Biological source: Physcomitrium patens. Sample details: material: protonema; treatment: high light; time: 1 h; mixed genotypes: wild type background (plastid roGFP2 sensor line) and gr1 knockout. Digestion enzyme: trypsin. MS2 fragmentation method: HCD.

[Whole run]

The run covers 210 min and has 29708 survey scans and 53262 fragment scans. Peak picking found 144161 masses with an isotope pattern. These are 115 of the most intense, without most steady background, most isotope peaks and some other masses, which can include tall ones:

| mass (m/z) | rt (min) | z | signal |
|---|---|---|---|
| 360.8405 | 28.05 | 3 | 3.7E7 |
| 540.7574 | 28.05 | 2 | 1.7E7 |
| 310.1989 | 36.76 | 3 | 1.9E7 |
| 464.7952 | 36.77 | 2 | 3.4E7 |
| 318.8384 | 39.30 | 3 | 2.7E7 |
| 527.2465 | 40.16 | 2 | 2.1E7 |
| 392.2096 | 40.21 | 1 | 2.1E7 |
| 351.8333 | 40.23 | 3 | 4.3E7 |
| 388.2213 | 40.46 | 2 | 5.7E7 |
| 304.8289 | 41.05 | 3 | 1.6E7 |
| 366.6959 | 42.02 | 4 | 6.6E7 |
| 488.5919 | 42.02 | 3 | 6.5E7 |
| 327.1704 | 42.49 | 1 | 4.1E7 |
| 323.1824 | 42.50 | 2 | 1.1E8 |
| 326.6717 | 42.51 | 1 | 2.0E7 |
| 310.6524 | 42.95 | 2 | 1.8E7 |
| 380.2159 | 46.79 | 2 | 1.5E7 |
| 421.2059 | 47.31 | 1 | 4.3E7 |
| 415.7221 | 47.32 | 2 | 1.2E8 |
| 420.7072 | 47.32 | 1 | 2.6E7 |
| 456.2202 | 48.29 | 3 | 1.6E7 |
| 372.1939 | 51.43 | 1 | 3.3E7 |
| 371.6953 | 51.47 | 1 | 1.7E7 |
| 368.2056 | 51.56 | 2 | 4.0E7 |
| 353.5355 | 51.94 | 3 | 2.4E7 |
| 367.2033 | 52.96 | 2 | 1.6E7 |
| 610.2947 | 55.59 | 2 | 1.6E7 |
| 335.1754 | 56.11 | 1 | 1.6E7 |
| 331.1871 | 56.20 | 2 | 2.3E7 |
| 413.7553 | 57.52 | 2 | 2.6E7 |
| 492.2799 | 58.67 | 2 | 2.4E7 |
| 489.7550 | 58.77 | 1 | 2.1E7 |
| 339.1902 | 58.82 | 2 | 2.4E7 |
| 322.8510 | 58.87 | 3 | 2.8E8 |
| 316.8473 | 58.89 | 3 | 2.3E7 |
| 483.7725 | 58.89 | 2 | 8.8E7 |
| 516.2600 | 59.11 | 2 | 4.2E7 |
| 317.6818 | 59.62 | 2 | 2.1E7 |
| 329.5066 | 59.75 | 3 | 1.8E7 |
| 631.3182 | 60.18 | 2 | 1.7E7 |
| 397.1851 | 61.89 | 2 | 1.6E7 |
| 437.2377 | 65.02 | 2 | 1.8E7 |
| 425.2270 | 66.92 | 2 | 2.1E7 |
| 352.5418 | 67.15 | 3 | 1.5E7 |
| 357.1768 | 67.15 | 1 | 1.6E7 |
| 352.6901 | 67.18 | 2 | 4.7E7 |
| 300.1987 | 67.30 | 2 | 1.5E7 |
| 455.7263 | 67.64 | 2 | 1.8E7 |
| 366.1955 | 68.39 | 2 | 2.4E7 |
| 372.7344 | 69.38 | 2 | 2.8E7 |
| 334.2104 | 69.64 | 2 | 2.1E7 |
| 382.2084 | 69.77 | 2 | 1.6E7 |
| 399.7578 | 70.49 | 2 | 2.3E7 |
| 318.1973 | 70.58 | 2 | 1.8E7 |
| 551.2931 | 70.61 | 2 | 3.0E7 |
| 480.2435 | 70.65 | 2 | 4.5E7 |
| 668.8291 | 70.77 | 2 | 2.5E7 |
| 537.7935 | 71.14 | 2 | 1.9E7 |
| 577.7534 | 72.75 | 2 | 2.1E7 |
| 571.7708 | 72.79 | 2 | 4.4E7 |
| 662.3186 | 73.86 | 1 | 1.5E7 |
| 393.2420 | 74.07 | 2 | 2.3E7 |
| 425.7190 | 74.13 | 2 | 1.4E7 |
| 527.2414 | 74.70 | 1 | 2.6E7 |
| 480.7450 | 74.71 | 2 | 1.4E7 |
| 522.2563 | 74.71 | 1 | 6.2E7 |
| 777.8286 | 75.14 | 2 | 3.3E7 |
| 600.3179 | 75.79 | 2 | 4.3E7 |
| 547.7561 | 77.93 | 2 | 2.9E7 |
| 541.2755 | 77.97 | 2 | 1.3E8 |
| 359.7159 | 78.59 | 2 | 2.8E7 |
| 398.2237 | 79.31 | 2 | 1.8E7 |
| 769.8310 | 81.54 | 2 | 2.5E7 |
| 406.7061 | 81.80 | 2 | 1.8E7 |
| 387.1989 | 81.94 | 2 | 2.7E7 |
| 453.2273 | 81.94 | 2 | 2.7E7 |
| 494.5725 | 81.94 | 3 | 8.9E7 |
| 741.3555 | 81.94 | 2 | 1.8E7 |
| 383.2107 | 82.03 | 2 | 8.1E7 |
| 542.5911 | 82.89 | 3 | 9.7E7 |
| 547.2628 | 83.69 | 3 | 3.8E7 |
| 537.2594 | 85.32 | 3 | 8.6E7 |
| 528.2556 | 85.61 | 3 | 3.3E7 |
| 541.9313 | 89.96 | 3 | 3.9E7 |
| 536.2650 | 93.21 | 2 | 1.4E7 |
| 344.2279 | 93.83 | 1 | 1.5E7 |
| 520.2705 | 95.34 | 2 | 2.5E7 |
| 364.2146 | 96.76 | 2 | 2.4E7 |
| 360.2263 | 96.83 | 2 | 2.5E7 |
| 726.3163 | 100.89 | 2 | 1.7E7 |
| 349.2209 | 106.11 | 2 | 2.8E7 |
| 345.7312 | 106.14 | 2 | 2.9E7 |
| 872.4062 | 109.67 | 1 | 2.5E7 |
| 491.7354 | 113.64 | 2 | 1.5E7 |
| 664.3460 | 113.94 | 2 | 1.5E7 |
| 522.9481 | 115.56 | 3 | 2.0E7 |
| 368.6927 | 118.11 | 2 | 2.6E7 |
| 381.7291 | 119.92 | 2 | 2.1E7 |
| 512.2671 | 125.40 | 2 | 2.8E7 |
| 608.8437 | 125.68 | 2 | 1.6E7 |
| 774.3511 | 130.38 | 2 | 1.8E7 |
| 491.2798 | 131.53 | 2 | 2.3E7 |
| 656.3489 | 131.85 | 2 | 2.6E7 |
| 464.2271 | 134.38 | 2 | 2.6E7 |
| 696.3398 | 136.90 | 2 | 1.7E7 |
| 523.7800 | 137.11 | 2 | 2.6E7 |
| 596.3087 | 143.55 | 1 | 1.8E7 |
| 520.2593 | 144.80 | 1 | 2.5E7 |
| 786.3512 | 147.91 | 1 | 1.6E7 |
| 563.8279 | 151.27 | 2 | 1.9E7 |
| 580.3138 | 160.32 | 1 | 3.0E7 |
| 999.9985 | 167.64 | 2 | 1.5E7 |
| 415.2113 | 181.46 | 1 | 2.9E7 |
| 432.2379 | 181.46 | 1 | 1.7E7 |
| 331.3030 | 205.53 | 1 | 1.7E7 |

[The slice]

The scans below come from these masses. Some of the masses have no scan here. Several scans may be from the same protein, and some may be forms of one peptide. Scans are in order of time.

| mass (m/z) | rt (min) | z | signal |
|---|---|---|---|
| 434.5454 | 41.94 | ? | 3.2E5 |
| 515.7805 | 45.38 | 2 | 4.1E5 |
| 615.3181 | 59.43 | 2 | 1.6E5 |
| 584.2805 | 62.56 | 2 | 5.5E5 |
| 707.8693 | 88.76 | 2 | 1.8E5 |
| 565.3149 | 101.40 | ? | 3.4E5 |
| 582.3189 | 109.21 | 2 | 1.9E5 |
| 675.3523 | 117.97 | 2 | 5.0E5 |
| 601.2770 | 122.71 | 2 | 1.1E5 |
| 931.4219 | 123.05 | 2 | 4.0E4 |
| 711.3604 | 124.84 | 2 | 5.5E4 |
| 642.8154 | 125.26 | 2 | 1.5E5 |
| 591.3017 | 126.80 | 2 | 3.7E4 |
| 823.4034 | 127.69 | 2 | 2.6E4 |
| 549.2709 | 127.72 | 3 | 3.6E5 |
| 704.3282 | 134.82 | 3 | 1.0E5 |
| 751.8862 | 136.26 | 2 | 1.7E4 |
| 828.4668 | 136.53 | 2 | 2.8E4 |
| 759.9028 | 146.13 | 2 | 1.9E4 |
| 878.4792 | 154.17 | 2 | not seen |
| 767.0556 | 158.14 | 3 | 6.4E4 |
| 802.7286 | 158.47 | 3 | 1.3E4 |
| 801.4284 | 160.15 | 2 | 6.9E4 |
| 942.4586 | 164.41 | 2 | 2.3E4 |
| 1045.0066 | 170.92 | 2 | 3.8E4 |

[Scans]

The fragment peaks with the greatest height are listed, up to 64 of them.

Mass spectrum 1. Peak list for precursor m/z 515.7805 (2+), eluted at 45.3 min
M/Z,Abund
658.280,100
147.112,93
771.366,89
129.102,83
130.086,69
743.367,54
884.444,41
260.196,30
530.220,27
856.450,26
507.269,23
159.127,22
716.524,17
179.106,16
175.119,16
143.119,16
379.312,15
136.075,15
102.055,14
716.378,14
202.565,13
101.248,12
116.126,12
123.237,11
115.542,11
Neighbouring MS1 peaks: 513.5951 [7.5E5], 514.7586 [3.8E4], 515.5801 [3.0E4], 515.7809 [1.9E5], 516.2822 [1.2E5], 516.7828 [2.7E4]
Top hit: RDEEQLLK (confidence 95%)
From: VDE lipocalin domain-containing protein (LOC112279974, A0A2K1KUF6)
Ion assignments: 658.280 is b5, 147.112 is y1, 771.366 is b6, 129.102 is y1-H2O, 130.086 is y1-NH3, 743.367 is a6, 884.444 is b7, 260.196 is y2, 530.220 is b4, 856.450 is y7-H2O, 507.269 is precursor-NH3(2+), 102.055 is imm. E

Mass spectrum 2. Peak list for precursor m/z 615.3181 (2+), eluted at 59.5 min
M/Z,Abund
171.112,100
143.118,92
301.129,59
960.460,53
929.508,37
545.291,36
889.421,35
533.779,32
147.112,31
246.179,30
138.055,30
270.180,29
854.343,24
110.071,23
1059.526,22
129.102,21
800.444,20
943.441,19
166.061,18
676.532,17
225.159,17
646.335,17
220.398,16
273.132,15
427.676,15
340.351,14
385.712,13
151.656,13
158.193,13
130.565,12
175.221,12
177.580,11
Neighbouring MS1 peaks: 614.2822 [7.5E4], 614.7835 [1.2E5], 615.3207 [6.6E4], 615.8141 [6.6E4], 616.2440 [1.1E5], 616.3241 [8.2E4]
Top hit: AVVANETPSDVK (confidence 90%)
From: Importin N-terminal domain-containing protein (LOC112281933, A9SZV9)
Ion assignments: 171.112 is b2, 143.118 is a2, 960.460 is y9, 545.291 is y5, 889.421 is y8, 147.112 is y1, 246.179 is y2, 270.180 is b3, 1059.526 is y10, 129.102 is y1-H2O, 943.441 is y9-NH3, 646.335 is y6

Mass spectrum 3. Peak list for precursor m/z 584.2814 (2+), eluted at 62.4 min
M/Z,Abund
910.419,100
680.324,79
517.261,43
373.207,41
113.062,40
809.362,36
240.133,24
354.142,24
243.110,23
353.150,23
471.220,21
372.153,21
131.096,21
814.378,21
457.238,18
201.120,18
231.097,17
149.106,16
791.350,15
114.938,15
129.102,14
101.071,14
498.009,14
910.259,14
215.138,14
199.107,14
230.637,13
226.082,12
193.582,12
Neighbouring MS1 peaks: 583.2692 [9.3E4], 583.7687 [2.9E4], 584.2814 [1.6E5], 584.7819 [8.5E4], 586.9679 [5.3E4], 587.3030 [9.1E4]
Top hit: GSITEYGSPEK (confidence 99%)
From: 23 kDa subunit of oxygen evolving system of photosystem II (LOC112278047, A9SBL7)
Ion assignments: 910.419 is y8, 680.324 is y6, 517.261 is y5, 373.207 is y3, 809.362 is y7, 240.133 is b3-H2O, 231.097 is internal TE, 791.350 is y7-H2O, 129.102 is y1-H2O, 215.138 is internal IT

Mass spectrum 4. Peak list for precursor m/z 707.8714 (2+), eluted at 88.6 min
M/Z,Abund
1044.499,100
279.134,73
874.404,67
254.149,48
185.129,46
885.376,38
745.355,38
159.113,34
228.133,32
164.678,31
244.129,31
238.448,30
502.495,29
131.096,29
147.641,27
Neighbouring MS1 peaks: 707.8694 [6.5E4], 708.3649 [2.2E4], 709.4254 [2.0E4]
Top hit: LASVGLENNEVNR (confidence 90%)
From: Fructose-bisphosphate aldolase (LOC112279073, A0A2K1L1Z3)
Ion assignments: 1044.499 is y9, 874.404 is y7, 254.149 is b3-H2O, 185.129 is b2, 745.355 is y6, 244.129 is internal SVG

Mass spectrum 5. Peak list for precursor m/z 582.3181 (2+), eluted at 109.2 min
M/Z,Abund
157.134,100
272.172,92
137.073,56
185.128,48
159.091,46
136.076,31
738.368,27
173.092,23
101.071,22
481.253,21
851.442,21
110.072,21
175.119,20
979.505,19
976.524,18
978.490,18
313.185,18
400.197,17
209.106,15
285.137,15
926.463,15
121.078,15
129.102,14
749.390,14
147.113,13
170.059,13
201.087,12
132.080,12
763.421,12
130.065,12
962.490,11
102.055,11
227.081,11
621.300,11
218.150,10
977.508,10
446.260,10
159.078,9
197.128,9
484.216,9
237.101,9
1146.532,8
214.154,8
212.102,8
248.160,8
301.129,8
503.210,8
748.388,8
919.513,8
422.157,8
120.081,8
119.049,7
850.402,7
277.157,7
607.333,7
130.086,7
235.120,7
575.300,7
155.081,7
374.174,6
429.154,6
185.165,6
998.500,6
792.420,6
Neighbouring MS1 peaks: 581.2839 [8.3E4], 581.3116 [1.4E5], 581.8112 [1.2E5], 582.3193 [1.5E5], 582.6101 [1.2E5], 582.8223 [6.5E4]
Top hit: AIQIYEEVAK (confidence 99%)
From: Alpha-soluble NSF attachment protein (LOC112276810, A9TAV9)
Ion assignments: 157.134 is a2, 185.128 is b2, 136.076 is imm. Y, 738.368 is y6, 101.071 is imm. Q, 481.253 is y8-H2O(2+), 851.442 is y7, 979.505 is y8, 313.185 is b3, 129.102 is y1-H2O, 147.113 is y1, 962.490 is y8-NH3, 102.055 is imm. E, 218.150 is y2, 446.260 is y4, 422.157 is internal YEE, 130.086 is y1-NH3, 575.300 is y5

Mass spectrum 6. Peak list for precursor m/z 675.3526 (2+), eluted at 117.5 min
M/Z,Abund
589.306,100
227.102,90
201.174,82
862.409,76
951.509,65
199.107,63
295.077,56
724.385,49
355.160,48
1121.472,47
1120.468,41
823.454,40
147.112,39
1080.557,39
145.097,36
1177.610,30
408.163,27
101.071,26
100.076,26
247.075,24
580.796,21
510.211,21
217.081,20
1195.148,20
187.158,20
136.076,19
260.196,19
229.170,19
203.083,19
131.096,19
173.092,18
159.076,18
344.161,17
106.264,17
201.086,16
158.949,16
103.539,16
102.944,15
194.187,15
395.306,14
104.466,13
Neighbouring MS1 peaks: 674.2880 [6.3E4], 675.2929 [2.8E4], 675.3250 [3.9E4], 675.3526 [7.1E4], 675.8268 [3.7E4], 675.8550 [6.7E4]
Top hit: ATPEQVAEYTLK (confidence 99%)
From: Fructose-bisphosphate aldolase (LOC112279073, A0A2K1L1Z3)
Ion assignments: 589.306 is y10(2+), 951.509 is y8, 724.385 is y6, 355.160 is internal PEQ, 823.454 is y7, 147.112 is y1, 1080.557 is y9, 145.097 is a2, 1177.610 is y10, 101.071 is imm. Q, 580.796 is y10-NH3(2+), 136.076 is imm. Y, 260.196 is y2, 173.092 is b2

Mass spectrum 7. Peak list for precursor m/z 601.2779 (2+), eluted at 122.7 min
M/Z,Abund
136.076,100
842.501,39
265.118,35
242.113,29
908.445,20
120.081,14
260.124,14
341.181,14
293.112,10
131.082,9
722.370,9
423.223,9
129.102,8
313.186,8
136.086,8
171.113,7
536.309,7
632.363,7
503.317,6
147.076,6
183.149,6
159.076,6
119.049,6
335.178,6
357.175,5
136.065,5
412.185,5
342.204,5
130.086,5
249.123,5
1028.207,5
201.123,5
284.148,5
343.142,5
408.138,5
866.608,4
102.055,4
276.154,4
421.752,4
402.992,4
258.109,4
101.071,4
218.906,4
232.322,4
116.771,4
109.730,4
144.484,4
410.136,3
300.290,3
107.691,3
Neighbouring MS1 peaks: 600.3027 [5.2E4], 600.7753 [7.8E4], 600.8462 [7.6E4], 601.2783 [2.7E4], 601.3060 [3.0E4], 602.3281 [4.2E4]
Top hit: YEDAADLFEK selected as M+1 (confidence 99%)
From: Alpha-soluble NSF attachment protein (LOC112276810, A9TAV9)
Ion assignments: 136.076 is imm. Y, 265.118 is a2, 908.445 is y8, 120.081 is imm. F, 293.112 is b2, 722.370 is y6, 423.223 is y3, 129.102 is y1-H2O, 536.309 is y4, 130.086 is y1-NH3, 408.138 is b3, 102.055 is imm. E, 276.154 is y2, 258.109 is internal DAA

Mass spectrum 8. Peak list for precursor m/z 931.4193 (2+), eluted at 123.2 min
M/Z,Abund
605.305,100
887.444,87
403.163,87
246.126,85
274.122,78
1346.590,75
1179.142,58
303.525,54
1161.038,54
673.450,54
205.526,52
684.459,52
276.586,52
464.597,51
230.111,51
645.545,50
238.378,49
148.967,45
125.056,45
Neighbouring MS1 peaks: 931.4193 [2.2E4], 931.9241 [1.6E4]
Top hit: C[Carbamidomethyl]IEIAC[Carbamidomethyl]NNPANPGEFR (confidence 90%)
From: NAD-dependent epimerase/dehydratase domain-containing protein (LOC112287615, A0A2K1JYE5)
Ion assignments: 605.305 is y5, 887.444 is y8, 403.163 is b3, 246.126 is a2, 274.122 is b2, 1346.590 is y12

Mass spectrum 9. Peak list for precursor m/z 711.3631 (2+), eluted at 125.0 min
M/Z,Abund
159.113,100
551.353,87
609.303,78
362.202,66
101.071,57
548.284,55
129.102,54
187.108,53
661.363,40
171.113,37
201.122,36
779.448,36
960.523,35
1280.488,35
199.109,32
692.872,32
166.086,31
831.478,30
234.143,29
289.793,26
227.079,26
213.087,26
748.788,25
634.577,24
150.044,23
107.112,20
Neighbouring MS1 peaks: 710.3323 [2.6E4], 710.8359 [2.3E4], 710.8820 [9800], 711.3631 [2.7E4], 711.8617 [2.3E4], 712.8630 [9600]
Top hit: SVQM[Oxidation]EGLLWGASK (confidence 99%)
From: Translation elongation factor EF1B beta/delta subunit guanine nucleotide exchange domain-containing protein (LOC112287604, A9T0G3)
Ion assignments: 159.113 is a2, 609.303 is y11-H2O(2+), 362.202 is y4, 101.071 is imm. Q, 548.284 is y5, 129.102 is y1-H2O, 187.108 is b2, 661.363 is y6, 171.113 is internal GL, 960.523 is y9, 831.478 is y8, 234.143 is y2

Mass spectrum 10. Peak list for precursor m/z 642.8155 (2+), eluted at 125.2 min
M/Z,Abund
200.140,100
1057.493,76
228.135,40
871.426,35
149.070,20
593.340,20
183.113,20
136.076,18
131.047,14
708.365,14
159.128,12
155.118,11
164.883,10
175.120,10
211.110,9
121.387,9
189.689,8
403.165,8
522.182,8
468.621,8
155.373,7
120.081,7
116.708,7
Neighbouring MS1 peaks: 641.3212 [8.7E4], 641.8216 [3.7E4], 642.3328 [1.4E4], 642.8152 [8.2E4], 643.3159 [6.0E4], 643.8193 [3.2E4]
Top hit: NLGEYDTVAFR (confidence 99%)
From: NADH dehydrogenase [ubiquinone] 1 alpha subcomplex subunit 11 (LOC112283319, A0A2K1KF23)
Ion assignments: 200.140 is a2, 1057.493 is y9, 228.135 is b2, 871.426 is y7, 593.340 is y5, 136.076 is imm. Y, 708.365 is y6, 175.120 is y1, 211.110 is b2-NH3, 120.081 is imm. F

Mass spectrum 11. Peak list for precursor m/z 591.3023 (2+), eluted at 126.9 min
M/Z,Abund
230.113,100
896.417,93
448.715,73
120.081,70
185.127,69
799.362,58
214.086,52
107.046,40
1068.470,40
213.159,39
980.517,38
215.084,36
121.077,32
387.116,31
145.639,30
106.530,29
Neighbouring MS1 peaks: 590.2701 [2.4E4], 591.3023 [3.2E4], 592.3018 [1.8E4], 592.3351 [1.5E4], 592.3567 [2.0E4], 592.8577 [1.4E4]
Top hit: IATPDGGFFTR (confidence 90%)
From: VDE lipocalin domain-containing protein (LOC112279974, A0A2K1KUF6)
Ion assignments: 896.417 is y8, 448.715 is y8(2+), 120.081 is imm. F, 185.127 is b2, 799.362 is y7

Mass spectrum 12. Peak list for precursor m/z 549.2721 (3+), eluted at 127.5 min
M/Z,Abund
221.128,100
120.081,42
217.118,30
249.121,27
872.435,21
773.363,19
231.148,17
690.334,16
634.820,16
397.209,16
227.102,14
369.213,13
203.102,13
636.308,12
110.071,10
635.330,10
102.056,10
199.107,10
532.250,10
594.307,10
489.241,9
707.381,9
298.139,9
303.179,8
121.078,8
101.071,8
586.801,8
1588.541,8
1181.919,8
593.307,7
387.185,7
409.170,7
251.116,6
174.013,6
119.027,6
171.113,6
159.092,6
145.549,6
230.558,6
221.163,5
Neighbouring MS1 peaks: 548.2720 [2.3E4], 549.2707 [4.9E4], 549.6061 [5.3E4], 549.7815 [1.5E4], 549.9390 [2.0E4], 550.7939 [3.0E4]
Top hit: TFEPEAVVHFGEQR (confidence 99%)
From: NAD-dependent epimerase/dehydratase domain-containing protein (LOC112287615, A0A2K1JYE5)
Ion assignments: 221.128 is a2, 120.081 is imm. F, 249.121 is b2, 872.435 is y7, 773.363 is y6, 690.334 is y12-H2O(2+), 634.820 is y11(2+), 397.209 is internal PEAV, 227.102 is internal EP, 636.308 is y5, 110.071 is imm. H, 102.056 is imm. E, 199.107 is internal EP-CO, 489.241 is y4, 298.139 is internal PEA, 303.179 is y2, 101.071 is imm. Q, 387.185 is y6(2+), 171.113 is internal AV

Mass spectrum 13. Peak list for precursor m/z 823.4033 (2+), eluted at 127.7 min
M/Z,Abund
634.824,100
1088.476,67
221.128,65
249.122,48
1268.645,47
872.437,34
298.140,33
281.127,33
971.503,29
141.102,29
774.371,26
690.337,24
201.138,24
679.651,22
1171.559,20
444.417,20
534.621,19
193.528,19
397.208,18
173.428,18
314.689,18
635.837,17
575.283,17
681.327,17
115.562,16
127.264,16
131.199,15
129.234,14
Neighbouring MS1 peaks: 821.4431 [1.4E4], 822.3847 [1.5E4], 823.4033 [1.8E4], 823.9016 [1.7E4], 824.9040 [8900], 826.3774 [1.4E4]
Same neutral mass as scan 12, at another charge and at about the same time. The peaks in common include scan 12's b2, y7 and y11(2+).
Top hit: TFEPEAVVHFGEQR (confidence 90%)
From: NAD-dependent epimerase/dehydratase domain-containing protein (LOC112287615, A0A2K1JYE5)
Ion assignments: 634.824 is y11(2+), 221.128 is a2, 249.122 is b2, 1268.645 is y11, 872.437 is y7, 298.140 is internal PEA, 971.503 is y8, 774.371 is b7, 690.337 is y12-H2O(2+), 397.208 is internal PEAV

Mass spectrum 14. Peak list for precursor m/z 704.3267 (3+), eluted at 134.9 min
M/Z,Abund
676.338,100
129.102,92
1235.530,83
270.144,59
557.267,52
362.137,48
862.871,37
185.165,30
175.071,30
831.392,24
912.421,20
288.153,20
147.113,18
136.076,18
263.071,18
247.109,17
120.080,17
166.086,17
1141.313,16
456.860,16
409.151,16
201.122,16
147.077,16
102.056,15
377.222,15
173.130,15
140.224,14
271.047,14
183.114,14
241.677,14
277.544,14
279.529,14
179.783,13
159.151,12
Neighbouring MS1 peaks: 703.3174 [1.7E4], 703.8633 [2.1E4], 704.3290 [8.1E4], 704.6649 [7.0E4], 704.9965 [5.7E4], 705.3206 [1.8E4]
Top hit: SSIVM[Oxidation]DVKPWDDETDMVK (confidence 90%)
From: Translation elongation factor EF1B beta/delta subunit guanine nucleotide exchange domain-containing protein (LOC112287604, A9T0G3)
Ion assignments: 129.102 is y1-H2O, 1235.530 is y10, 270.144 is b3-H2O, 362.137 is internal VM[Oxidation]D, 862.871 is y14(2+), 175.071 is b2, 912.421 is y15(2+), 288.153 is b3, 147.113 is y1, 147.077 is a2, 102.056 is imm. E, 377.222 is y3

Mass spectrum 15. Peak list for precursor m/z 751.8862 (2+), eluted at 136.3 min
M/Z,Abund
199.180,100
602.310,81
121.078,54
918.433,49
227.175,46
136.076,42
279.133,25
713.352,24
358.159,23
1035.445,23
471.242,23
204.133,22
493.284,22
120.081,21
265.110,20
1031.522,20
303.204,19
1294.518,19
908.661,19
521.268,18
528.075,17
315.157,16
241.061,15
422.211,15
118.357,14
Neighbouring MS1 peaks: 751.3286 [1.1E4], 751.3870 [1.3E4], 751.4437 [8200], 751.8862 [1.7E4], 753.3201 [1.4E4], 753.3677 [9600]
Top hit: LLEDLGMQPSDVGK selected as M+1 (confidence 90%)
From: VDE lipocalin domain-containing protein (LOC112279974, A0A2K1KUF6)
Ion assignments: 199.180 is a2, 602.310 is y6, 918.433 is y9, 227.175 is b2, 713.352 is y7-NH3, 358.159 is internal LED, 471.242 is b4, 204.133 is y2, 1031.522 is y10, 303.204 is y3, 422.211 is y8-H2O(2+)

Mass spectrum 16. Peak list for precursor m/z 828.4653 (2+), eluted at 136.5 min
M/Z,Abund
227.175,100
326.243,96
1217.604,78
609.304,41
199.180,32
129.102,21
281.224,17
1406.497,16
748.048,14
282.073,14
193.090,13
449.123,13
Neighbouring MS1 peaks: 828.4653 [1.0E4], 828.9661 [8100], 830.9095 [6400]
Top hit: IIVLPTNESSENLVK (confidence 60%)
From: threonine--tRNA ligase (LOC112278747, A0A2K1L133), if the peptide is right
Ion assignments: 227.175 is b2, 326.243 is b3, 1217.604 is y11, 609.304 is y11(2+), 199.180 is a2, 129.102 is y1-H2O

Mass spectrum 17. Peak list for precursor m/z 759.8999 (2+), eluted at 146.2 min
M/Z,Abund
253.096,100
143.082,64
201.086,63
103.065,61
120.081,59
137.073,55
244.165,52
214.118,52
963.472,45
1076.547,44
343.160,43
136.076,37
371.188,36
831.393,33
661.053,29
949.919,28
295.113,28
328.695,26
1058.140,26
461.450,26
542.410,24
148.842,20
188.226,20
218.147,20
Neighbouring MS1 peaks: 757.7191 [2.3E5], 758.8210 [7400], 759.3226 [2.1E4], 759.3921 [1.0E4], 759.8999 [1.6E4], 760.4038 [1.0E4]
Top hit: AAAEVLDTMATSLPK selected as M+1 (confidence 90%)
From: Importin N-terminal domain-containing protein (LOC112281933, A9SZV9)
Ion assignments: 143.082 is b2, 244.165 is y2, 214.118 is b3, 963.472 is y9, 1076.547 is y10, 343.160 is b4, 371.188 is internal AAEV

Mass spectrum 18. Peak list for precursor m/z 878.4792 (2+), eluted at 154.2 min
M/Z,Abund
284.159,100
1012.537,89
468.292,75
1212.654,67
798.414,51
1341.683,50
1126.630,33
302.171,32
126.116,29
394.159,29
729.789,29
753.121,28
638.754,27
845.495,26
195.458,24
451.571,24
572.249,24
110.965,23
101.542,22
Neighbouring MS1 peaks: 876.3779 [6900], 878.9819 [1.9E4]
Top hit: STLLESITLENSPPVR (confidence 90%)
From: Importin N-terminal domain-containing protein (LOC112281933, A9SZV9)
Ion assignments: 284.159 is b3-H2O, 1012.537 is y9, 468.292 is y4, 1212.654 is y11, 798.414 is y7, 1341.683 is y12, 302.171 is b3

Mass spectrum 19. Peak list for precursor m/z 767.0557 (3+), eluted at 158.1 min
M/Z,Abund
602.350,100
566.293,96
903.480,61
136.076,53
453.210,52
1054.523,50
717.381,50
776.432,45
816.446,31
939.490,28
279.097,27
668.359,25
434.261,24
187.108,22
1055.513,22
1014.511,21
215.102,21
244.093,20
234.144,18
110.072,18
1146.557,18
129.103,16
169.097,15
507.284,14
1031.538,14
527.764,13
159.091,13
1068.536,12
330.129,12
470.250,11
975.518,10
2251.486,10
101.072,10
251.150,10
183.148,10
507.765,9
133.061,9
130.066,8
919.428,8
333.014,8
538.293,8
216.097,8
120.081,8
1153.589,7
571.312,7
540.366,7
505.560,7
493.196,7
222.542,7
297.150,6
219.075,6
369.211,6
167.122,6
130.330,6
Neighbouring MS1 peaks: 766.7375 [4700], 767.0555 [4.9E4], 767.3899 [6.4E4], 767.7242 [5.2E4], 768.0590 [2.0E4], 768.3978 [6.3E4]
Top hit: DSIHIPIYDVDQSVDPASLSK (confidence 99%)
From: Rhodanese domain-containing protein (LOC112283458, A9RKM5)
Ion assignments: 602.350 is y6, 566.293 is b5, 903.480 is y9, 136.076 is imm. Y, 453.210 is b4, 1054.523 is b9, 717.381 is y7, 776.432 is b7, 816.446 is y8, 939.490 is b8, 279.097 is internal YD, 434.261 is y4, 187.108 is internal SV, 1014.511 is y10-NH3, 215.102 is internal DV, 244.093 is internal DQ, 234.144 is y2, 110.072 is imm. H, 1146.557 is y11, 129.103 is y1-H2O, 169.097 is internal PA, 1031.538 is y10, 527.764 is b9(2+), 330.129 is internal DVD, 470.250 is b8(2+), 101.072 is imm. Q, 251.150 is internal IH, 216.097 is internal QS, 1153.589 is b10, 493.196 is internal YDVD, 369.211 is internal PASL

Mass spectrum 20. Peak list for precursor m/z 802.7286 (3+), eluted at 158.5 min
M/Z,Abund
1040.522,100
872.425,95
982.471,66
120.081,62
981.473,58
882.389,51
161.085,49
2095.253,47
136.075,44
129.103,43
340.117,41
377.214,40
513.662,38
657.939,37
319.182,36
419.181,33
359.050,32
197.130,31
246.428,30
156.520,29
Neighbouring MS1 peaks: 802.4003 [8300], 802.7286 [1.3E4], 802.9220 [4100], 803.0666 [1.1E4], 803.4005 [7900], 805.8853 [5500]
Top hit: ADEGRFPVPAPSSLVQDFDTTR selected as M+1 (confidence 60%)
From: VDE lipocalin domain-containing protein (LOC112279974, A0A2K1KUF6), if the peptide is right
Ion assignments: 1040.522 is b10, 872.425 is b8, 982.471 is y8 M+1, 120.081 is imm. F, 981.473 is y8, 882.389 is y7, 377.214 is y3, 197.130 is internal PV

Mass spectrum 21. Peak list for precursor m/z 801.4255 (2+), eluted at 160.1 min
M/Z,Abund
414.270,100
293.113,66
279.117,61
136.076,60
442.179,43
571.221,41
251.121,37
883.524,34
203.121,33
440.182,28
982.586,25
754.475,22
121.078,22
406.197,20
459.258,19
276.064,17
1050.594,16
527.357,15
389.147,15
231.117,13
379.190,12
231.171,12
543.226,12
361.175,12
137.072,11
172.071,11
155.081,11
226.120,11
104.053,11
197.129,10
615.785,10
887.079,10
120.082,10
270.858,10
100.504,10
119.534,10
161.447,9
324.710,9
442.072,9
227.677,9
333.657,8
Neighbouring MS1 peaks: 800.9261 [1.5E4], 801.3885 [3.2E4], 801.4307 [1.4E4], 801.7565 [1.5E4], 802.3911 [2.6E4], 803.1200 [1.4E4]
Top hit: MVDC[Carbamidomethyl]LVEGGIIPGIK selected as M+1 (confidence 90%)
From: Fructose-bisphosphate aldolase (LOC112279073, A0A2K1L1Z3)
Ion assignments: 414.270 is y4, 883.524 is y9, 203.121 is a2, 982.586 is y10, 754.475 is y8, 527.357 is y5, 389.147 is internal DC[Carbamidomethyl]L, 231.117 is b2, 104.053 is imm. M

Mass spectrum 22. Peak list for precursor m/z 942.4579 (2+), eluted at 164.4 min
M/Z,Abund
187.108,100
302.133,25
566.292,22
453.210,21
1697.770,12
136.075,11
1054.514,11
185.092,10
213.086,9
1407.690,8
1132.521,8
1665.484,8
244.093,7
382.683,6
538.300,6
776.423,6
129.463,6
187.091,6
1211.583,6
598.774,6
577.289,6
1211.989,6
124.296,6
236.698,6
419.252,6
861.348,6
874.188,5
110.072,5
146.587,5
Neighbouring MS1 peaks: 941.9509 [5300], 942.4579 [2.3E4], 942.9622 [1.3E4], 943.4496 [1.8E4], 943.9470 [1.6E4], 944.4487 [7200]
Against scan 19, the neutral mass is about 415.24 Da lighter. Shared peaks include that scan's b4, b5, b7 and b9. Moved by the same mass: that scan's y6 to 187.108 (y2 here), y7 to 302.133 (y3 here).
Top hit: DSIHIPIYDVDQSVDPA (confidence 90%)
From: Rhodanese domain-containing protein (LOC112283458, A9RKM5)
Ion assignments: 187.108 is y2, 302.133 is y3, 566.292 is b5, 453.210 is b4, 1697.770 is b15, 136.075 is imm. Y, 1054.514 is b9, 185.092 is internal DP-CO, 213.086 is internal DP, 244.093 is internal DQ, 776.423 is b7, 577.289 is b10(2+), 110.072 is imm. H

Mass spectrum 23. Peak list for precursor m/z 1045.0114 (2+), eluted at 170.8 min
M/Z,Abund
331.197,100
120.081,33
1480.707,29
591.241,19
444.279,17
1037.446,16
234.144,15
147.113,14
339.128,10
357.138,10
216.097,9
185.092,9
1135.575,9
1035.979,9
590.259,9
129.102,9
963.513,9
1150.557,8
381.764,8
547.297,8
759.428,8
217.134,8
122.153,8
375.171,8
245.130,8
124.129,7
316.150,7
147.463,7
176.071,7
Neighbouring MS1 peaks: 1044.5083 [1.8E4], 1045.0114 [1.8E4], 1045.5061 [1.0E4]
Top hit: QSTGFSPFTGDGFSLDIPSK selected as M+1 (confidence 90%)
From: 23 kDa subunit of oxygen evolving system of photosystem II (LOC112278047, A9SBL7)
Ion assignments: 331.197 is y3, 120.081 is imm. F, 1480.707 is y14, 591.241 is b6-NH3, 444.279 is y4, 234.144 is y2, 147.113 is y1, 357.138 is b4-NH3, 216.097 is b2, 185.092 is internal SP, 1135.575 is y11, 1035.979 is precursor-NH3(2+), 590.259 is b6-H2O, 129.102 is y1-H2O, 963.513 is y9, 759.428 is y7, 217.134 is internal PF-CO, 245.130 is internal PF, 316.150 is internal SLD

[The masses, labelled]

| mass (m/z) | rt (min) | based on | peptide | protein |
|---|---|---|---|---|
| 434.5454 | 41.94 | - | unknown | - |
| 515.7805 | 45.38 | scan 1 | RDEEQLLK | VDE lipocalin domain-containing protein (A0A2K1KUF6) |
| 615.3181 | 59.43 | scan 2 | AVVANETPSDVK | Importin N-terminal domain-containing protein (A9SZV9) |
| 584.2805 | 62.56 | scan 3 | GSITEYGSPEK | 23 kDa subunit of oxygen evolving system of photosystem II (A9SBL7) |
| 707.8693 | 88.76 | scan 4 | LASVGLENNEVNR | Fructose-bisphosphate aldolase (A0A2K1L1Z3) |
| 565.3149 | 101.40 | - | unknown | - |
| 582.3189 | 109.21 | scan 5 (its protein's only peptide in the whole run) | AIQIYEEVAK | Alpha-soluble NSF attachment protein (A9TAV9) (rests on one peptide) |
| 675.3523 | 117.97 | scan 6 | ATPEQVAEYTLK | Fructose-bisphosphate aldolase (A0A2K1L1Z3) |
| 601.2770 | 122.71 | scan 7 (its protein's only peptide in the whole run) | YEDAADLFEK selected as M+1 | Alpha-soluble NSF attachment protein (A9TAV9) (rests on one peptide) |
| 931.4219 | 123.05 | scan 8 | C[Carbamidomethyl]IEIAC[Carbamidomethyl]NNPANPGEFR | NAD-dependent epimerase/dehydratase domain-containing protein (A0A2K1JYE5) |
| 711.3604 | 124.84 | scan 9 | SVQM[Oxidation]EGLLWGASK | Translation elongation factor EF1B beta/delta subunit guanine nucleotide exchange domain-containing protein (A9T0G3) |
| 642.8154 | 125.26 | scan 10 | NLGEYDTVAFR | NADH dehydrogenase [ubiquinone] 1 alpha subcomplex subunit 11 (A0A2K1KF23) |
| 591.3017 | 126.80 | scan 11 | IATPDGGFFTR | VDE lipocalin domain-containing protein (A0A2K1KUF6) |
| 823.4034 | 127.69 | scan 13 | TFEPEAVVHFGEQR | NAD-dependent epimerase/dehydratase domain-containing protein (A0A2K1JYE5) |
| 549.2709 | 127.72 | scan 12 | TFEPEAVVHFGEQR | NAD-dependent epimerase/dehydratase domain-containing protein (A0A2K1JYE5) |
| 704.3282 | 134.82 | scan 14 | SSIVM[Oxidation]DVKPWDDETDMVK | Translation elongation factor EF1B beta/delta subunit guanine nucleotide exchange domain-containing protein (A9T0G3) |
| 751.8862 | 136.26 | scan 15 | LLEDLGMQPSDVGK selected as M+1 | VDE lipocalin domain-containing protein (A0A2K1KUF6) |
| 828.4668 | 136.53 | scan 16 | IIVLPTNESSENLVK (uncertain) | threonine--tRNA ligase (A0A2K1L133), if the peptide is right |
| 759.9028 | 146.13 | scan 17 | AAAEVLDTMATSLPK selected as M+1 | Importin N-terminal domain-containing protein (A9SZV9) |
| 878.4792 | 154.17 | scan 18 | STLLESITLENSPPVR | Importin N-terminal domain-containing protein (A9SZV9) |
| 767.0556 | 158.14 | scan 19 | DSIHIPIYDVDQSVDPASLSK | Rhodanese domain-containing protein (A9RKM5) |
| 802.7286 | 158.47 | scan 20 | ADEGRFPVPAPSSLVQDFDTTR selected as M+1 (uncertain) | VDE lipocalin domain-containing protein (A0A2K1KUF6), if the peptide is right |
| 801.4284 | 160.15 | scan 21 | MVDC[Carbamidomethyl]LVEGGIIPGIK selected as M+1 | Fructose-bisphosphate aldolase (A0A2K1L1Z3) |
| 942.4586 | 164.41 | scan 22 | DSIHIPIYDVDQSVDPA | Rhodanese domain-containing protein (A9RKM5) |
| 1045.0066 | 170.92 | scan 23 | QSTGFSPFTGDGFSLDIPSK selected as M+1 | 23 kDa subunit of oxygen evolving system of photosystem II (A9SBL7) |

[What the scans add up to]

- Scans 1, 11 and 15: 3 peptides of VDE lipocalin domain-containing protein (LOC112279974, A0A2K1KUF6). These scans cover residues 285-295, 472-479 and 506-519 of its 531 residues. Scan 20 may belong here too.
- Scans 2, 17 and 18: 3 peptides of Importin N-terminal domain-containing protein (LOC112281933, A9SZV9). These scans cover residues 80-95, 317-331 and 999-1010 of its 1049 residues.
- Scans 3 and 23: 2 peptides of 23 kDa subunit of oxygen evolving system of photosystem II (LOC112278047, A9SBL7). These scans cover residues 96-115 and 151-161 of its 268 residues.
- Scans 4, 6 and 21: 3 peptides of Fructose-bisphosphate aldolase (LOC112279073, A0A2K1L1Z3). These scans cover residues 78-90, 127-141 and 276-287 of its 393 residues.
- Scans 5 and 7: 2 peptides of Alpha-soluble NSF attachment protein (LOC112276810, A9TAV9). These scans cover residues 32-41 and 175-184 of its 293 residues.
- Scans 8, 12 and 13: 2 peptides of NAD-dependent epimerase/dehydratase domain-containing protein (LOC112287615, A0A2K1JYE5). These scans cover residues 184-197 and 370-385 of its 492 residues.
- Scans 9 and 14: 2 peptides of Translation elongation factor EF1B beta/delta subunit guanine nucleotide exchange domain-containing protein (LOC112287604, A9T0G3). These scans cover residues 148-165 and 172-184 of its 236 residues.
- Scans 19 and 22: 2 peptides of Rhodanese domain-containing protein (LOC112283458, A9RKM5). These scans cover residues 134-154 of its 302 residues.